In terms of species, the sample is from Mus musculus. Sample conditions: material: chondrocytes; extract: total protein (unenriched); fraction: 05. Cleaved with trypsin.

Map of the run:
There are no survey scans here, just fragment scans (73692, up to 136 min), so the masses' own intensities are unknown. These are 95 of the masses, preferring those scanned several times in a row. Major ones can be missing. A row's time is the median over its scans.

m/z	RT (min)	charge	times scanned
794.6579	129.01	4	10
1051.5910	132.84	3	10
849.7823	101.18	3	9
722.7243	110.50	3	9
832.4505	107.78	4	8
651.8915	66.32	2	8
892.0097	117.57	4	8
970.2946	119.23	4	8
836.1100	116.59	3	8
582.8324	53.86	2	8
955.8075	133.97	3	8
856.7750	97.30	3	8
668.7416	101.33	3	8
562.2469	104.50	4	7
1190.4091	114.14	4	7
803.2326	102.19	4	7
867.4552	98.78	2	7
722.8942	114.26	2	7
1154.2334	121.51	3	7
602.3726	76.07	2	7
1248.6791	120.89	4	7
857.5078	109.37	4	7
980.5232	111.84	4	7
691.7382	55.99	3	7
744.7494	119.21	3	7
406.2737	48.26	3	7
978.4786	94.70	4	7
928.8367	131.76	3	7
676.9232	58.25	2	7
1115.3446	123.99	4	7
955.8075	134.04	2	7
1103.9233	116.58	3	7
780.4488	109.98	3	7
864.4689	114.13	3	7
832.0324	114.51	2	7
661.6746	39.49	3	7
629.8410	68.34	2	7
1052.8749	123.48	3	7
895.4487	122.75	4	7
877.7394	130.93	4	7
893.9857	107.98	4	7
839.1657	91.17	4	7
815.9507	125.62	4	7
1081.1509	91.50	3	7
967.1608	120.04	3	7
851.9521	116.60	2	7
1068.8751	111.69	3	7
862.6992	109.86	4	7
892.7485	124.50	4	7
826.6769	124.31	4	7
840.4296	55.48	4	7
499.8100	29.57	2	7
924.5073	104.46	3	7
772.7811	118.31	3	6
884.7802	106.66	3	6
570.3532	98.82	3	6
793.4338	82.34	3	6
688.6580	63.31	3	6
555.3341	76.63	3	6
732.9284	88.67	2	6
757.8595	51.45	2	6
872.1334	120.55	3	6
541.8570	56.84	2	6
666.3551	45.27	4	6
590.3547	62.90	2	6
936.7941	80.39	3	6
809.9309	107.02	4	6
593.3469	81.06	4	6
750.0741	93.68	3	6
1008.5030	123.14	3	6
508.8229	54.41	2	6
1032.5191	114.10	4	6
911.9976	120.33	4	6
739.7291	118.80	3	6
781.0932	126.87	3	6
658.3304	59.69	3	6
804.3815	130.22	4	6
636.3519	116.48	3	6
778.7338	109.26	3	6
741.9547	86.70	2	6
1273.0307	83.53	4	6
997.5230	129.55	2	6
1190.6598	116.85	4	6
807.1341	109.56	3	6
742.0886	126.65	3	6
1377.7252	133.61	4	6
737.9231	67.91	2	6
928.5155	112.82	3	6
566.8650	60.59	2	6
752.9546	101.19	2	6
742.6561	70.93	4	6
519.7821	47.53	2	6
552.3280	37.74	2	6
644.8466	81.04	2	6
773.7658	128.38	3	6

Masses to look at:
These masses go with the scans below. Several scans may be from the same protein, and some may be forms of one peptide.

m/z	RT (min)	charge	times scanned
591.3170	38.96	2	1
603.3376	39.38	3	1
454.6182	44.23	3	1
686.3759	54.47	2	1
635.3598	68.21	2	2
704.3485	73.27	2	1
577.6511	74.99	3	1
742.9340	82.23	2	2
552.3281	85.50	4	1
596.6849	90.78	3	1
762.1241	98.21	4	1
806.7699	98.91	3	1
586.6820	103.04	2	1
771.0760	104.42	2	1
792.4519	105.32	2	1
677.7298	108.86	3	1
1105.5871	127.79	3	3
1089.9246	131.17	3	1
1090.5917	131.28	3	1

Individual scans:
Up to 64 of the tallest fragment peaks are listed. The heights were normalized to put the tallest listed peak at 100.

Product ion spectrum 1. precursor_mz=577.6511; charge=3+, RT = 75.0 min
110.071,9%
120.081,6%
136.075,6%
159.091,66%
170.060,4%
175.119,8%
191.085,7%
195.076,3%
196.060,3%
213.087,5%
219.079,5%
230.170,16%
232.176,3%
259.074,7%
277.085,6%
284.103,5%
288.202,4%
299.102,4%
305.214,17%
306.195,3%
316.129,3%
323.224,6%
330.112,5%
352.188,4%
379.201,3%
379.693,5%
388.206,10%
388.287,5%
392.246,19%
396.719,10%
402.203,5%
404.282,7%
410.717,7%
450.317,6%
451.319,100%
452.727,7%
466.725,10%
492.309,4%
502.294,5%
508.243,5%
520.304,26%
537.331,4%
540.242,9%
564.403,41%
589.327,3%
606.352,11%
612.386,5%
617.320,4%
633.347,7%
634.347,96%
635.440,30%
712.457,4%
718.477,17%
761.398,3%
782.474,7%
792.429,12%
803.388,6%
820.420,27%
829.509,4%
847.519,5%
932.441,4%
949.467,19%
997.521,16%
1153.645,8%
Assigned peaks:
159.091,imm(W)
191.085,internal M[+15.9949]A-CO
219.079,internal M[+15.9949]A
259.074,internal EM[+15.9949]-H2O
277.085,internal EM[+15.9949]
305.214,whole tag
316.129,internal WE
392.246,b1
451.319,y1
492.309,a2
502.294,b2-H2O
520.304,b2
564.403,y2
606.352,a3
617.320,b3-NH3
634.347,b3
635.440,y3
718.477,y4-CH4SO
782.474,y4
792.429,a4
820.420,b4
847.519,y5-CH4SO
932.441,b5-NH3
949.467,b5
Sequences that fit:
* [+304.2071]-SQNWEM[+15.9949]AIK[+304.2071] (99%)
Source protein: Peptidyl-prolyl cis-trans isomerase D (Ppid, Q9CR16)

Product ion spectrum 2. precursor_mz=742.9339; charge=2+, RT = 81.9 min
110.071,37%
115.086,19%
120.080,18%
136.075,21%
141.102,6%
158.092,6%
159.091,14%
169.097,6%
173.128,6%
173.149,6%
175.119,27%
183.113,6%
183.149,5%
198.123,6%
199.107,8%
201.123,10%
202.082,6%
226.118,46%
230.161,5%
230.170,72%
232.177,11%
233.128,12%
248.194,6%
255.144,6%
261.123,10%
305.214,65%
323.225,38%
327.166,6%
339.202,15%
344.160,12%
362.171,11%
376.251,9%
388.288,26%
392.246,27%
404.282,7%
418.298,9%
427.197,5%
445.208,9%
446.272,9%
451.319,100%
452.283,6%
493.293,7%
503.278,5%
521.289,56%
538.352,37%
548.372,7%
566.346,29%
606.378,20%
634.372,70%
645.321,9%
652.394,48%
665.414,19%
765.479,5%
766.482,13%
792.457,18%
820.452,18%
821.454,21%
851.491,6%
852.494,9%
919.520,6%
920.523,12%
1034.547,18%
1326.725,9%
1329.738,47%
Assigned peaks:
159.091,imm(W)
305.214,whole tag
392.246,b1
451.319,y1
493.293,a2
503.278,b2-H2O
521.289,b2
566.346,y2
606.378,a3
634.372,b3
665.414,y3
792.457,a4
820.452,b4
851.491,y4
919.520,b5
1034.547,b6
Sequences that fit:
* [+304.2071]-SELWVDK[+304.2071] (99%)
Source protein: Inositol 1,4,5-trisphosphate-gated calcium channel ITPR3 (Itpr3, P70227)

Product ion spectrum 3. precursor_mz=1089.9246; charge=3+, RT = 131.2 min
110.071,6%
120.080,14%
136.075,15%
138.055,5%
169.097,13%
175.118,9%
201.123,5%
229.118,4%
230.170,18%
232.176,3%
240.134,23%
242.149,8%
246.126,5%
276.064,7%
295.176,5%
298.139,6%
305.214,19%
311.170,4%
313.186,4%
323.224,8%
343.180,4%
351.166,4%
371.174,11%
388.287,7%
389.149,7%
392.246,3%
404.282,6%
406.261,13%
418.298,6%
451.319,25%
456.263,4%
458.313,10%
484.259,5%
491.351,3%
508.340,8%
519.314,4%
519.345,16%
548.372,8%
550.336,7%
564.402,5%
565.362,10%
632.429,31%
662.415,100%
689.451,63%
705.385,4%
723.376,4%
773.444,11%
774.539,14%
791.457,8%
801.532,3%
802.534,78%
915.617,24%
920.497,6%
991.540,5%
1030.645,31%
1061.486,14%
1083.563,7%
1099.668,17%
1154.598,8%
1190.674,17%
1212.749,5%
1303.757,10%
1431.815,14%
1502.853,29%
Assigned peaks:
136.075,imm(Y)
169.097,internal AP
201.123,internal ID-CO
229.118,internal ID
240.134,internal APA
242.149,internal IQ
276.064,internal DC[+57.0215]
305.214,whole tag
311.170,internal APAA
313.186,internal IQA
371.174,internal PAAM
389.149,internal IDC[+57.0215]
406.261,b1
451.319,y1
484.259,internal PAAML
491.351,a2
508.340,y2
519.345,b2
565.362,y3
632.429,b3
662.415,y4
689.451,b4
773.444,y5-H2O
774.539,a5
791.457,y5
802.534,b5
915.617,b6
920.497,y6
1030.645,b7
1083.563,y7
1154.598,y8
1190.674,b8
1303.757,b9
1431.815,b10
1502.853,b11
Sequences that fit:
* [+304.2071]-TLLGIIDC[+57.0215]IQAPAAMLQAYEEPGGK[+304.2071] (99%)
Source protein: Inositol 1,4,5-trisphosphate-gated calcium channel ITPR3 (Itpr3, P70227)

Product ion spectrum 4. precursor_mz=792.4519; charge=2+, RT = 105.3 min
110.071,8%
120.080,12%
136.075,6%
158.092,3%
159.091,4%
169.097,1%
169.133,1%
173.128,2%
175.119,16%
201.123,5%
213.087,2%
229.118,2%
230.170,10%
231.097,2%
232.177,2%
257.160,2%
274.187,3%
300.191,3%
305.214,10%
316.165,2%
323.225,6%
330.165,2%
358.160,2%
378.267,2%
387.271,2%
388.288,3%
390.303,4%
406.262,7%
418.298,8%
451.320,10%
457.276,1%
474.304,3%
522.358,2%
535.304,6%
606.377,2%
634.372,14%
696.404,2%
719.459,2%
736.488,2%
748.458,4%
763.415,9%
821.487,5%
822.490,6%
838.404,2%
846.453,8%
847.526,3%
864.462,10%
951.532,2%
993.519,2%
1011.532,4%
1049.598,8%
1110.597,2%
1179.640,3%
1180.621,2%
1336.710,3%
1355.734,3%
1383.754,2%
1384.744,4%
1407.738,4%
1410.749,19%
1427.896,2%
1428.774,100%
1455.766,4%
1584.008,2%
Assigned peaks:
120.080,imm(F)
158.092,y1-NH3
175.119,y1
257.160,y2-NH3
274.187,y2
300.191,internal VSL
305.214,whole tag
330.165,internal VET
358.160,internal EVE
378.267,a1
387.271,y3
406.262,b1
457.276,y4-NH3
474.304,y4
535.304,b2
606.377,a3
634.372,b3
763.415,b4
821.487,y7
846.453,b5-H2O
864.462,b5
993.519,b6-H2O
1011.532,b6
1049.598,y9
1110.597,b7
Sequences that fit:
* [+304.2071]-TEVETFVSLVR (99%)
Source protein: Inositol 1,4,5-trisphosphate-gated calcium channel ITPR3 (Itpr3, P70227)

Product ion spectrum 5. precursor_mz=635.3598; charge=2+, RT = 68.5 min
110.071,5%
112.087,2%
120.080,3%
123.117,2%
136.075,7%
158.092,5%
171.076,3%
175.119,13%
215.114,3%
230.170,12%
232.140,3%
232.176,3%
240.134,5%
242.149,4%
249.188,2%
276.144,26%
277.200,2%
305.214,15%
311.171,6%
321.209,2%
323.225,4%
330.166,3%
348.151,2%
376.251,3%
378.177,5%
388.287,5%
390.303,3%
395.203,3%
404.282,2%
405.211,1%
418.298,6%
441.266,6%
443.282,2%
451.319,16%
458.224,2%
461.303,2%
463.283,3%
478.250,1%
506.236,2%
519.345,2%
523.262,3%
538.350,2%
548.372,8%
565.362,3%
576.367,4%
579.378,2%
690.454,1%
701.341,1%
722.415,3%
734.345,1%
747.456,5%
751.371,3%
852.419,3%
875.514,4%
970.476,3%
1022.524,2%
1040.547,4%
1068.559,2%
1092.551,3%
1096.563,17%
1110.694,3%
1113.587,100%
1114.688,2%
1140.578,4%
Assigned peaks:
112.087,imm(R-NH3)
136.075,imm(Y)
158.092,y1-NH3
175.119,y1
215.114,y2-NH3
232.140,y2
305.214,whole tag
378.177,y3-NH3
390.303,a1
395.203,y3
418.298,b1
506.236,y4-NH3
519.345,b2
523.262,y4
734.345,y6-NH3
747.456,b4
751.371,y6
852.419,y7
875.514,b5
Sequences that fit:
* [+304.2071]-LTDIQYGR (99%)
Source protein: Branched-chain-amino-acid aminotransferase, cytosolic (Bcat1, P24288)

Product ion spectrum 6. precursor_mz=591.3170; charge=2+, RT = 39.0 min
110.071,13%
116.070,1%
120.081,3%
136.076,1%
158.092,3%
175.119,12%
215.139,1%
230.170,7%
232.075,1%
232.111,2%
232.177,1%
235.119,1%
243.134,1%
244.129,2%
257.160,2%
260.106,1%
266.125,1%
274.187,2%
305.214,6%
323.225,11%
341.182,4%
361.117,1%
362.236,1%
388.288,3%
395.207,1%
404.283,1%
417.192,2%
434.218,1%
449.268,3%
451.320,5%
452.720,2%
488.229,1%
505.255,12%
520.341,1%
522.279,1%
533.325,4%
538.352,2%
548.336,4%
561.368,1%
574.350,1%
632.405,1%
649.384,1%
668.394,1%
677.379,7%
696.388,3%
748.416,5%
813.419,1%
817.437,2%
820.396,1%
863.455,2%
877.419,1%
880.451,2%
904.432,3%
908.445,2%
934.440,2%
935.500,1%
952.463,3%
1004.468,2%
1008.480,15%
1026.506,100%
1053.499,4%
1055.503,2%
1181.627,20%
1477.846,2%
Assigned peaks:
158.092,y1-NH3
175.119,y1
257.160,y2-NH3
274.187,y2
305.214,whole tag
362.236,b1
417.192,y3-NH3
434.218,y3
449.268,b2
488.229,y4-NH3
505.255,y4
520.341,a3
548.336,b3
649.384,a4
677.379,b4
748.416,b5
820.396,y7
880.451,a6
908.445,b6
1181.627,precursor
Sequences that fit:
* [+304.2071]-GSVEAC[+57.0215]VR (99%)
Source protein: Inositol 1,4,5-trisphosphate-gated calcium channel ITPR3 (Itpr3, P70227)

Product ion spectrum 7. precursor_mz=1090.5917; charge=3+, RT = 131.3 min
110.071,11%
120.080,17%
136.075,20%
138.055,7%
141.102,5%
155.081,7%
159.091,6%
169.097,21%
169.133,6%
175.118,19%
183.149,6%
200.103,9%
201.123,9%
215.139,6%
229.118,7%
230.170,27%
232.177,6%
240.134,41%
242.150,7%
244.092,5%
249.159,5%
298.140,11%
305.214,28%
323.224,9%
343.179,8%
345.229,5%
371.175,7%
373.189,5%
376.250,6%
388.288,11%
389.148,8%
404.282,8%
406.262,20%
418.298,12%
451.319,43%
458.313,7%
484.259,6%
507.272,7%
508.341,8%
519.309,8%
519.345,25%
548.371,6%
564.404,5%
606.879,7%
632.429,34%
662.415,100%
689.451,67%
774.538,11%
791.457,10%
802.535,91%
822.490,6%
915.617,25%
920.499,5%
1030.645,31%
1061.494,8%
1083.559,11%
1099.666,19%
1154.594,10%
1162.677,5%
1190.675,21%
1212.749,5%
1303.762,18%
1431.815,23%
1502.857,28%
Assigned peaks:
136.075,imm(Y)
141.102,internal AP-CO
155.081,internal PG
169.097,internal AP
200.103,internal QA
201.123,internal ID-CO
229.118,internal ID
240.134,internal APA
242.150,internal IQ
305.214,whole tag
371.175,internal PAAM
373.189,internal MLQ
389.148,internal IDC[+57.0215]
406.262,b1
451.319,y1
484.259,internal PAAML
508.341,y2
519.345,b2
632.429,b3
662.415,y4
689.451,b4
774.538,a5
791.457,y5
802.535,b5
915.617,b6
920.499,y6
1030.645,b7
1083.559,y7
1154.594,y8
1162.677,a8
1190.675,b8
1303.762,b9
1431.815,b10
1502.857,b11
Sequences that fit:
* [+304.2071]-TLLGIIDC[+57.0215]IQAPAAMLQAYEEPGGK[+304.2071] via the M+2 peak (95%)
Source protein: Inositol 1,4,5-trisphosphate-gated calcium channel ITPR3 (Itpr3, P70227)

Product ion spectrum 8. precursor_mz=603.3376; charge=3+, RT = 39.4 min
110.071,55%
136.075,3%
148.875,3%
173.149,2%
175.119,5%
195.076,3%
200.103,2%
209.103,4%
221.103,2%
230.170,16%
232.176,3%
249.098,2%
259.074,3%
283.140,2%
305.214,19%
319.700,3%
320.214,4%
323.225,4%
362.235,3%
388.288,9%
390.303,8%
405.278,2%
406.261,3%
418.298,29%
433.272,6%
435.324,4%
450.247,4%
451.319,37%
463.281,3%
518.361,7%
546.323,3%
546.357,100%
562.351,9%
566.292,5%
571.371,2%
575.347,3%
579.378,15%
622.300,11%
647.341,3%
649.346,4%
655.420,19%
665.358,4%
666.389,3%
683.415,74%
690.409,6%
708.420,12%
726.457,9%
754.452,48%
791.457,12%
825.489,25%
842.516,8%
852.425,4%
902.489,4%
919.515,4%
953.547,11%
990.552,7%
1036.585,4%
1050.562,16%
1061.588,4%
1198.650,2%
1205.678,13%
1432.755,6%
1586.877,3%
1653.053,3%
Assigned peaks:
110.071,imm(H)
200.103,internal AQ
209.103,internal HA
305.214,whole tag
390.303,a1
418.298,b1
451.319,y1
518.361,a2
546.357,b2
562.351,y2-NH3
579.378,y2
655.420,a3
666.389,b3-NH3
683.415,b3
690.409,y3-H2O
708.420,y3
726.457,a4
754.452,b4
791.457,y4-CH4SO
825.489,b5
919.515,y5-CH4SO
953.547,b6
990.552,y6-CH4SO
1036.585,b7-CH4SO
1061.588,y7-CH4SO
1198.650,y8-CH4SO
Sequences that fit:
* [+304.2071]-LQHAAQM[+15.9949]EQK[+304.2071] (99%)
Source protein: Inositol 1,4,5-trisphosphate-gated calcium channel ITPR3 (Itpr3, P70227)

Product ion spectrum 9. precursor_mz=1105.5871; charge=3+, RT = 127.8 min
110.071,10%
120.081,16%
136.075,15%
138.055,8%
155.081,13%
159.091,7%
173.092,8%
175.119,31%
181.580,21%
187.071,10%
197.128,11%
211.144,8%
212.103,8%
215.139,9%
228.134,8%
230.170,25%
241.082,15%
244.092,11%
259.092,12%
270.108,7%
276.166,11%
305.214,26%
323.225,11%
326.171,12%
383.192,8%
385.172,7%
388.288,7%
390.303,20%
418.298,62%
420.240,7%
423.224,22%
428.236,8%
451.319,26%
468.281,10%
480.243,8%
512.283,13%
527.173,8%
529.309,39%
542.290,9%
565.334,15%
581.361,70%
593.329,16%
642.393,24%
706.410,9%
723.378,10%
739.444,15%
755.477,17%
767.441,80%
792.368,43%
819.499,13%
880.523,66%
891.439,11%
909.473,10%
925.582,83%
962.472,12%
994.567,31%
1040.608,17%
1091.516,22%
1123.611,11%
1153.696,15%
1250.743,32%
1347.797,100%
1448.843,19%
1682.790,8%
Assigned peaks:
136.075,imm(Y)
155.081,internal PG
159.091,imm(W)
173.092,internal AT
175.119,y1
187.071,internal GE
211.144,internal PL
228.134,internal IN
241.082,internal EE-H2O
244.092,internal NE
259.092,internal EE
276.166,y2
305.214,whole tag
326.171,internal PLD
383.192,internal PLDG
390.303,a1
418.298,b1
423.224,internal PPLD
480.243,internal PPLDG
512.283,y5-NH3
529.309,y5
581.361,b2
593.329,internal PPLDGI
642.393,y6
739.444,a3
755.477,y7
767.441,b3
880.523,b4
925.582,y9
994.567,b5
1040.608,y10
1123.611,b6
1153.696,y11
1250.743,y12
1347.797,y13
1448.843,y14
1682.790,b11
Sequences that fit:
* [+304.2071]-LYWINEDGEEELATPPLDGIILPGVTR (99%)
Source protein: Branched-chain-amino-acid aminotransferase, cytosolic (Bcat1, P24288)

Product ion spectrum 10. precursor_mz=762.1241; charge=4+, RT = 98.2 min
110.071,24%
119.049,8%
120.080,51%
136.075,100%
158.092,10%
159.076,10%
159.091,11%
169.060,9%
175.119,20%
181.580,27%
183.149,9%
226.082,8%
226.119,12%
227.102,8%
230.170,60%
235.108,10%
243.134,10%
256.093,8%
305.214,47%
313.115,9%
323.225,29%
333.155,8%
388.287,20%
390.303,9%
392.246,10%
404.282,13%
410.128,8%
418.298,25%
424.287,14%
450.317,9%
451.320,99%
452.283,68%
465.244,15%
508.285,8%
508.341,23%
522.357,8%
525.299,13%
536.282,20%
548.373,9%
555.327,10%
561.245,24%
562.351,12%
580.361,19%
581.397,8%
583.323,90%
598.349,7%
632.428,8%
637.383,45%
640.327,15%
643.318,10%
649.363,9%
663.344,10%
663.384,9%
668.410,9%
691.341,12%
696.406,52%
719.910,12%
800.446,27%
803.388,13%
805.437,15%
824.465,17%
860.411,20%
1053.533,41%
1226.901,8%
Assigned peaks:
120.080,imm(F)
136.075,imm(Y)
159.076,internal GT
235.108,internal FS
305.214,whole tag
424.287,a1
451.320,y1
452.283,b1
555.327,a2
562.351,y2-H2O
580.361,y2
583.323,b2
637.383,y3
668.410,a3
696.406,b3
800.446,y4
824.465,b4
1053.533,b7
Sequences that fit:
* [+304.2071]-FMIQGGDFSNQN[+0.9840]GTGGESIYGEK[+304.2071] (70%)
* [+304.2071]-FMIQGGDFSN[+0.9840]QNGTGGESIYGEK[+304.2071] (15%)
Source protein: Peptidyl-prolyl cis-trans isomerase D (Ppid, Q9CR16)

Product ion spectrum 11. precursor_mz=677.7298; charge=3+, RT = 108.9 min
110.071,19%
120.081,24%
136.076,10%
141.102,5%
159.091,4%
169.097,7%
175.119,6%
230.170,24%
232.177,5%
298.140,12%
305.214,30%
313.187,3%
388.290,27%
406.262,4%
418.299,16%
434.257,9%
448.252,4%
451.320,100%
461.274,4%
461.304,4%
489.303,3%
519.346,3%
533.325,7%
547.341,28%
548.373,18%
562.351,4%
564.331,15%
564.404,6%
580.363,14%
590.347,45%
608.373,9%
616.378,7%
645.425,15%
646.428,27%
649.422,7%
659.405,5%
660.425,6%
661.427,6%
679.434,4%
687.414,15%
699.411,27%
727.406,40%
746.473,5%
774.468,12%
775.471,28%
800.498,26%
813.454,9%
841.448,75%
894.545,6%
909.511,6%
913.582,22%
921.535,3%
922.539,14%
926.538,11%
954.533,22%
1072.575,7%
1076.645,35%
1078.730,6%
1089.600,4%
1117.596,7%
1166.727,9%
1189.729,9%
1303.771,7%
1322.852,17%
Assigned peaks:
110.071,imm(H)
136.076,imm(Y)
175.119,y1
305.214,whole tag
313.187,internal ALQ
406.262,a1
434.257,b1
461.274,internal YILA
533.325,b2
562.351,a3
590.347,b3
616.378,y5
687.414,y6
699.411,a4
727.406,b4
800.498,y7
813.454,a5
841.448,b5
913.582,y8
926.538,a6
954.533,b6
1076.645,y9
1089.600,a7
1117.596,b7
1189.729,y10
1303.771,y11
Sequences that fit:
* [+304.2071]-EVGHNIYILALQLSR via the M+1 peak (99%)
Source protein: Inositol 1,4,5-trisphosphate-gated calcium channel ITPR3 (Itpr3, P70227)

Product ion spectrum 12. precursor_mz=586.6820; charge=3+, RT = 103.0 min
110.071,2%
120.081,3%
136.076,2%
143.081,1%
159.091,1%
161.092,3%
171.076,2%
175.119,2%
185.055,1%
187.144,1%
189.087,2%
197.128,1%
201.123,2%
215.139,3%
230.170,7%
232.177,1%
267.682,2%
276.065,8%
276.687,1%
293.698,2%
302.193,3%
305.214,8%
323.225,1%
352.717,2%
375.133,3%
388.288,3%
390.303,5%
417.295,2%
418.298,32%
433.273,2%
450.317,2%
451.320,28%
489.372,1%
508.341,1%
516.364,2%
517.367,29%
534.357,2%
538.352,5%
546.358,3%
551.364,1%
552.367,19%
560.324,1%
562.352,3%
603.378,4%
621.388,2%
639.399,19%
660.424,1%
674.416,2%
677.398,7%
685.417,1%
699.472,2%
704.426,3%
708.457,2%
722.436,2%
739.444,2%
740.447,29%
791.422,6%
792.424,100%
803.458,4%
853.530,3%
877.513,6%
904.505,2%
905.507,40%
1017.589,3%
Assigned peaks:
161.092,internal TS-CO
171.076,internal TS-H2O
187.144,internal IT-CO
189.087,internal TS
197.128,internal IT-H2O
215.139,internal IT
267.682,y2-H2O²⁺
276.065,internal C[+57.0215]D
276.687,y2²⁺
305.214,whole tag
375.133,internal VC[+57.0215]D
390.303,a1
418.298,b1
451.320,y1
489.372,a2
517.367,b2
534.357,y2-H2O
552.367,y2
621.388,y3-H2O
639.399,y3
677.398,b3
722.436,y4-H2O
740.447,y4
792.424,b4
853.530,y5
877.513,a5
905.507,b5
Sequences that fit:
* [+304.2071]-LVC[+57.0215]DLITSTK[+304.2071] (99%)
Source protein: Inositol 1,4,5-trisphosphate-gated calcium channel ITPR3 (Itpr3, P70227)

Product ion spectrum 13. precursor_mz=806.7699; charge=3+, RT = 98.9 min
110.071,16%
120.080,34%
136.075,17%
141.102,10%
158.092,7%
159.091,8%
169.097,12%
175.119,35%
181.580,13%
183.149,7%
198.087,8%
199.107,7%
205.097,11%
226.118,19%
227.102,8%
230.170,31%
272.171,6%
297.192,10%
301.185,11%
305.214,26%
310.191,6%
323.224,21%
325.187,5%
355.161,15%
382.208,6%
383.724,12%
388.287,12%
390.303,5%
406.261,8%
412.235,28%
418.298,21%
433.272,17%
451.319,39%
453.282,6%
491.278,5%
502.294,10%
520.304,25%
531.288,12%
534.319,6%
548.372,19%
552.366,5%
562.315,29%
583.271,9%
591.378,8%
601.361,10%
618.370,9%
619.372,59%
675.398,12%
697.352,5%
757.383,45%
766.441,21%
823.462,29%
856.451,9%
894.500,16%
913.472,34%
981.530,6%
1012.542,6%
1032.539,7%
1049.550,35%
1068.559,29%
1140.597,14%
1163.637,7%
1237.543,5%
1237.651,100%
Assigned peaks:
120.080,imm(F)
141.102,internal PA-CO
158.092,y1-NH3
169.097,internal PA
175.119,y1
199.107,internal PE-CO
205.097,internal FG
226.118,internal PAG
227.102,internal PE
305.214,whole tag
325.187,internal PAGV
355.161,internal PEQ
382.208,internal PAGVG
433.272,b1
502.294,b2-H2O
520.304,b2
531.288,y4
583.271,internal PEQLD
591.378,a3
601.361,b3-H2O
619.372,b3
757.383,y6
766.441,b4
823.462,b5
856.451,y7
894.500,b6
913.472,y8
981.530,b7
1012.542,y9
1068.559,b8
1140.597,y11
1163.637,b9-H2O
1237.651,y12
Sequences that fit:
* [+304.2071]-QSVFGASSLPAGVGVPEQLDR (99%)
Source protein: Inositol 1,4,5-trisphosphate-gated calcium channel ITPR3 (Itpr3, P70227)

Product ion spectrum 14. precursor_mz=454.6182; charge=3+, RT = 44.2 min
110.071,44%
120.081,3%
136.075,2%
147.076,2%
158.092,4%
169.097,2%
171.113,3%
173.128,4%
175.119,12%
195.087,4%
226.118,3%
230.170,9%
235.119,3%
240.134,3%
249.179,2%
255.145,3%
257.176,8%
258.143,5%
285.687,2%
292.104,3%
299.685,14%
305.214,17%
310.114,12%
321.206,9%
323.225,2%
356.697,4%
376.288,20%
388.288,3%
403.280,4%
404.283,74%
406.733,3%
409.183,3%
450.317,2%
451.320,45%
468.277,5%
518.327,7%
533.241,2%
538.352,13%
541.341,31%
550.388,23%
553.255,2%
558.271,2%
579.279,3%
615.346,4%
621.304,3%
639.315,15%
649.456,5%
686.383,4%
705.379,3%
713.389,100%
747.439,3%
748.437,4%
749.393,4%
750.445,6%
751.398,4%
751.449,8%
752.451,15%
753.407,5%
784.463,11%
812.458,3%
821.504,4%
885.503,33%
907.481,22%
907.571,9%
Assigned peaks:
110.071,imm(H)
195.087,internal HG
299.685,b3²⁺
305.214,whole tag
310.114,internal HGD
376.288,a1
404.283,b1
406.733,b5²⁺
409.183,internal HGDV
451.320,y1
541.341,b2
550.388,y2
649.456,y3
713.389,b4
784.463,a5
812.458,b5
821.504,y5
Sequences that fit:
* [+304.2071]-VHGDVVK[+304.2071] (99%)
Source protein: Inositol 1,4,5-trisphosphate-gated calcium channel ITPR3 (Itpr3, P70227)

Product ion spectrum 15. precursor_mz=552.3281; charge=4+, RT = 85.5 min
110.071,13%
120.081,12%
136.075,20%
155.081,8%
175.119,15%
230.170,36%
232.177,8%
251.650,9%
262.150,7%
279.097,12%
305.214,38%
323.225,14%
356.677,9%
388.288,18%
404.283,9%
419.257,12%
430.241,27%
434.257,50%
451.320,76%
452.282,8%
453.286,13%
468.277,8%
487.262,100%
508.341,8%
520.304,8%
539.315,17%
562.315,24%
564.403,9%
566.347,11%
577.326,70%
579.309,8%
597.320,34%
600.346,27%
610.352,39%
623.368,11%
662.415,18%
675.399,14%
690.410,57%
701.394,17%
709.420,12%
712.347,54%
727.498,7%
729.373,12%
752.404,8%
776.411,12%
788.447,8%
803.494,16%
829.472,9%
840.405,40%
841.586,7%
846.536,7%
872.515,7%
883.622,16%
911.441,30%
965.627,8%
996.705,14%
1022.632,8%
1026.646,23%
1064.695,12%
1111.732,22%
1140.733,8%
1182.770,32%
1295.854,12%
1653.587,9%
Assigned peaks:
136.075,imm(Y)
305.214,whole tag
434.257,b1
451.320,y1
579.309,b2-H2O
597.320,b2
712.347,b3
840.405,b4
883.622,y2
911.441,b5
996.705,y3
1111.732,y4
1182.770,y5
1295.854,y6
Sequences that fit:
* [+304.2071]-EYDQALADLK[+304.2071]K[+304.2071] (99%)
Source protein: Peptidyl-prolyl cis-trans isomerase D (Ppid, Q9CR16)

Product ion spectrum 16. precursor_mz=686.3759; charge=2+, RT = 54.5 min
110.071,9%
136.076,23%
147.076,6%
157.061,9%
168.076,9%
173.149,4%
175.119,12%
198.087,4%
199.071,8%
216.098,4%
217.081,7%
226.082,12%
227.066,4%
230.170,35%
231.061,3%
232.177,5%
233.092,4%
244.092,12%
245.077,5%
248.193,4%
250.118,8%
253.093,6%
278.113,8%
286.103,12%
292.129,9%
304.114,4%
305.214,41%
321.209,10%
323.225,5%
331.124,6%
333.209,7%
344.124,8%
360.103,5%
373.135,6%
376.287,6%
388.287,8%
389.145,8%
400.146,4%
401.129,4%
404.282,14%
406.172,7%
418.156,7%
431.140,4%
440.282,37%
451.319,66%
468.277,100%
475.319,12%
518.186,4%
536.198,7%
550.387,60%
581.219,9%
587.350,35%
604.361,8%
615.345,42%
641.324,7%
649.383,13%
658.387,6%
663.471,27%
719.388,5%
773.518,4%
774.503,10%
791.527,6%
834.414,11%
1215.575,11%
Assigned peaks:
136.076,imm(Y)
147.076,a2
157.061,b2-H2O
286.103,b3-H2O
304.114,b3
305.214,whole tag
331.124,internal SEN
400.146,b4-H2O
401.129,b4-NH3
406.172,internal NYQ
418.156,b4
451.319,y1
550.387,y2
581.219,b5
663.471,y3
773.518,y4-H2O
774.503,y4-NH3
791.527,y4
Sequences that fit:
* SSENYQIVK[+304.2071] (99%)
Source protein: Inositol 1,4,5-trisphosphate-gated calcium channel ITPR3 (Itpr3, P70227)

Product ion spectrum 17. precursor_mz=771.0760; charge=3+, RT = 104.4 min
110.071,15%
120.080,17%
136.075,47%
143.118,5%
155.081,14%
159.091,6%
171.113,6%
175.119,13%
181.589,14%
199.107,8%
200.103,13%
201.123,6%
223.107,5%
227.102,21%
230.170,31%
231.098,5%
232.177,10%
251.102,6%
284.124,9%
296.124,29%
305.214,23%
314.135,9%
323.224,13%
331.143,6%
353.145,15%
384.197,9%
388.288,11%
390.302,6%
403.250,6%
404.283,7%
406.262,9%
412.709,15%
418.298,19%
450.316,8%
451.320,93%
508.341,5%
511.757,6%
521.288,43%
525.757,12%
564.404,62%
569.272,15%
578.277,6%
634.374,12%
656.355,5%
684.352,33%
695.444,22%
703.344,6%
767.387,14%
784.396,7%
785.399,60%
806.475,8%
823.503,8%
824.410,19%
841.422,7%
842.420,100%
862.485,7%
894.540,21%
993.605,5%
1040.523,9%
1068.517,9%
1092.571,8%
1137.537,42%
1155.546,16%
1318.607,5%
Assigned peaks:
136.075,imm(Y)
143.118,internal VA-CO
155.081,internal GP
171.113,internal VA
199.107,internal PE-CO
200.103,internal AQ
223.107,internal SY-CO
227.102,internal PE
251.102,internal SY
284.124,internal GPE
296.124,internal PES-H2O
305.214,whole tag
314.135,internal PES
331.143,internal AQM
406.262,b1
451.320,y1
521.288,b2
564.404,y2
656.355,a3
684.352,b3
695.444,y3
767.387,b4-H2O
785.399,b4
806.475,y4-NH3
823.503,y4
824.410,b5-H2O
842.420,b5
894.540,y5
993.605,y6
1040.523,a7
1068.517,b7
1137.537,b8-H2O
1155.546,b8
1318.607,b9
Sequences that fit:
* [+304.2071]-TDYTGPESYVAQMIK[+304.2071] (99%)
Source protein: Inositol 1,4,5-trisphosphate-gated calcium channel ITPR3 (Itpr3, P70227)

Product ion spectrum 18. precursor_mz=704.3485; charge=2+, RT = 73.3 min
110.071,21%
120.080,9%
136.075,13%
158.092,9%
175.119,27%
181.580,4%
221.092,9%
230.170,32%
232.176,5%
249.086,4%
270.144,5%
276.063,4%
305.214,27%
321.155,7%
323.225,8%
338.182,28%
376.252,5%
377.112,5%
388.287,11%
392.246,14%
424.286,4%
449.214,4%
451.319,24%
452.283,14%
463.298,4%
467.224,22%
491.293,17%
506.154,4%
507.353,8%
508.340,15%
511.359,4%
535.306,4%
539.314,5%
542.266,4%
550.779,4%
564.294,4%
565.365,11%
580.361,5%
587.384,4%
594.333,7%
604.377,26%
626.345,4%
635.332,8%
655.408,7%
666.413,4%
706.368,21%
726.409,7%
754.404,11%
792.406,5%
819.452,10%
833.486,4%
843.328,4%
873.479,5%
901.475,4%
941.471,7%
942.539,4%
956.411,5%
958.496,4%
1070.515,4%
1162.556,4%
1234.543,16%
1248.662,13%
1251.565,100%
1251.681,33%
Assigned peaks:
120.080,imm(F)
136.075,imm(Y)
158.092,y1-NH3
175.119,y1
305.214,whole tag
321.155,y2-NH3
338.182,y2
377.112,internal TC[+57.0215]D
424.286,a1
449.214,y3-H2O
452.283,b1
467.224,y3
506.154,internal TC[+57.0215]DE
565.365,b2
666.413,b3
843.328,y6
941.471,b5
956.411,y7
1070.515,b6
Sequences that fit:
* [+304.2071]-FLTC[+57.0215]DEYR (99%)
Source protein: Inositol 1,4,5-trisphosphate-gated calcium channel ITPR3 (Itpr3, P70227)
Likely co-fragmented peptide: [+304.2071]-SFSQFGK[+304.2071]/2 at m/z 704.91, with y1 451.319, y2 508.340, b2 539.314, b3 626.345, y3 655.408, b4 754.404, b5 901.475, b6 958.496

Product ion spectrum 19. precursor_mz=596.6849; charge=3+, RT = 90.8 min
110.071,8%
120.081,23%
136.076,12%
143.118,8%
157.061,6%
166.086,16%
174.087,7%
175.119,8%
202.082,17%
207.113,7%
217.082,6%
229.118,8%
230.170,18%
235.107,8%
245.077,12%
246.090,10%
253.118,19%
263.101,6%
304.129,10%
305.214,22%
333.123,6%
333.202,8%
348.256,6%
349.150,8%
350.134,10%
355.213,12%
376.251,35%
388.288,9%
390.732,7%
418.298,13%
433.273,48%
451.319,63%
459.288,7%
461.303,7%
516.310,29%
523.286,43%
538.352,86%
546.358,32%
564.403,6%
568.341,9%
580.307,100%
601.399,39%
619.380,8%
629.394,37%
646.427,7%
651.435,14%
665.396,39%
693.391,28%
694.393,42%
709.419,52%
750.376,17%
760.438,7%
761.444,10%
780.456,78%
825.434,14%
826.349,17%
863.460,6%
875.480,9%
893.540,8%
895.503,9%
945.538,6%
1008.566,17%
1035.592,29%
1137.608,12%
Assigned peaks:
136.076,imm(Y)
305.214,whole tag
433.273,b1
451.319,y1
538.352,y2
568.341,a2
651.435,y3
709.419,b3
780.456,b4
893.540,b5
895.503,y5
1008.566,b6
1137.608,b7
Sequences that fit:
* [+304.2071]-QYLAIDEISK[+304.2071] (98%)
Source protein: Inositol 1,4,5-trisphosphate-gated calcium channel ITPR3 (Itpr3, P70227)

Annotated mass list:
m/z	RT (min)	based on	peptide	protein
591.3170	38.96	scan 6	[+304.2071]-GSVEAC[+57.0215]VR	Itpr3
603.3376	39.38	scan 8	[+304.2071]-LQHAAQM[+15.9949]EQK[+304.2071]	Itpr3
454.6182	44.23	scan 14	[+304.2071]-VHGDVVK[+304.2071]	Itpr3
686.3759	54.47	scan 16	SSENYQIVK[+304.2071]	Itpr3
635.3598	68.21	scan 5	[+304.2071]-LTDIQYGR	Bcat1
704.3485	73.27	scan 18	[+304.2071]-FLTC[+57.0215]DEYR	Itpr3
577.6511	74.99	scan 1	[+304.2071]-SQNWEM[+15.9949]AIK[+304.2071]	Ppid
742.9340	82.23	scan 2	[+304.2071]-SELWVDK[+304.2071]	Itpr3
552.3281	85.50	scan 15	[+304.2071]-EYDQALADLK[+304.2071]K[+304.2071]	Ppid
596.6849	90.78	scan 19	[+304.2071]-QYLAIDEISK[+304.2071]	Itpr3
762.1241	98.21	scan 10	[+304.2071]-FMIQGGDFSNQN[+0.9840]GTGGESIYGEK[+304.2071] (uncertain)	Ppid
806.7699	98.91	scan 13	[+304.2071]-QSVFGASSLPAGVGVPEQLDR	Itpr3
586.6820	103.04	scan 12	[+304.2071]-LVC[+57.0215]DLITSTK[+304.2071]	Itpr3
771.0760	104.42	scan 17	[+304.2071]-TDYTGPESYVAQMIK[+304.2071]	Itpr3
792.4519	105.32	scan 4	[+304.2071]-TEVETFVSLVR	Itpr3
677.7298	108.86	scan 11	[+304.2071]-EVGHNIYILALQLSR via the M+1 peak	Itpr3
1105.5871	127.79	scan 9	[+304.2071]-LYWINEDGEEELATPPLDGIILPGVTR	Bcat1
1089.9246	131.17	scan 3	[+304.2071]-TLLGIIDC[+57.0215]IQAPAAMLQAYEEPGGK[+304.2071]	Itpr3
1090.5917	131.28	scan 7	[+304.2071]-TLLGIIDC[+57.0215]IQAPAAMLQAYEEPGGK[+304.2071] via the M+2 peak	Itpr3

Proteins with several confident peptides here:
- Scans 1, 10 and 15: 3 peptides of Peptidyl-prolyl cis-trans isomerase D (Ppid, Q9CR16). These scans cover residues 80-102, 236-244 and 322-332 of its 370 residues.
- Scans 2, 3, 4, 6, 7, 8, 11, 12, 13, 14, 16, 17, 18 and 19: 13 peptides of Inositol 1,4,5-trisphosphate-gated calcium channel ITPR3 (Itpr3, P70227). These scans cover residues 93-102, 111-117, 251-258, 613-623, 744-753, 887-911, 933-953, 1124-1130, 1165-1173, 1520-1527, 1736-1745, 2047-2061 and 2580-2594 of its 2670 residues.
- Scans 5 and 9: 2 peptides of Branched-chain-amino-acid aminotransferase, cytosolic (Bcat1, P24288). These scans cover residues 265-291 and 369-376 of its 386 residues.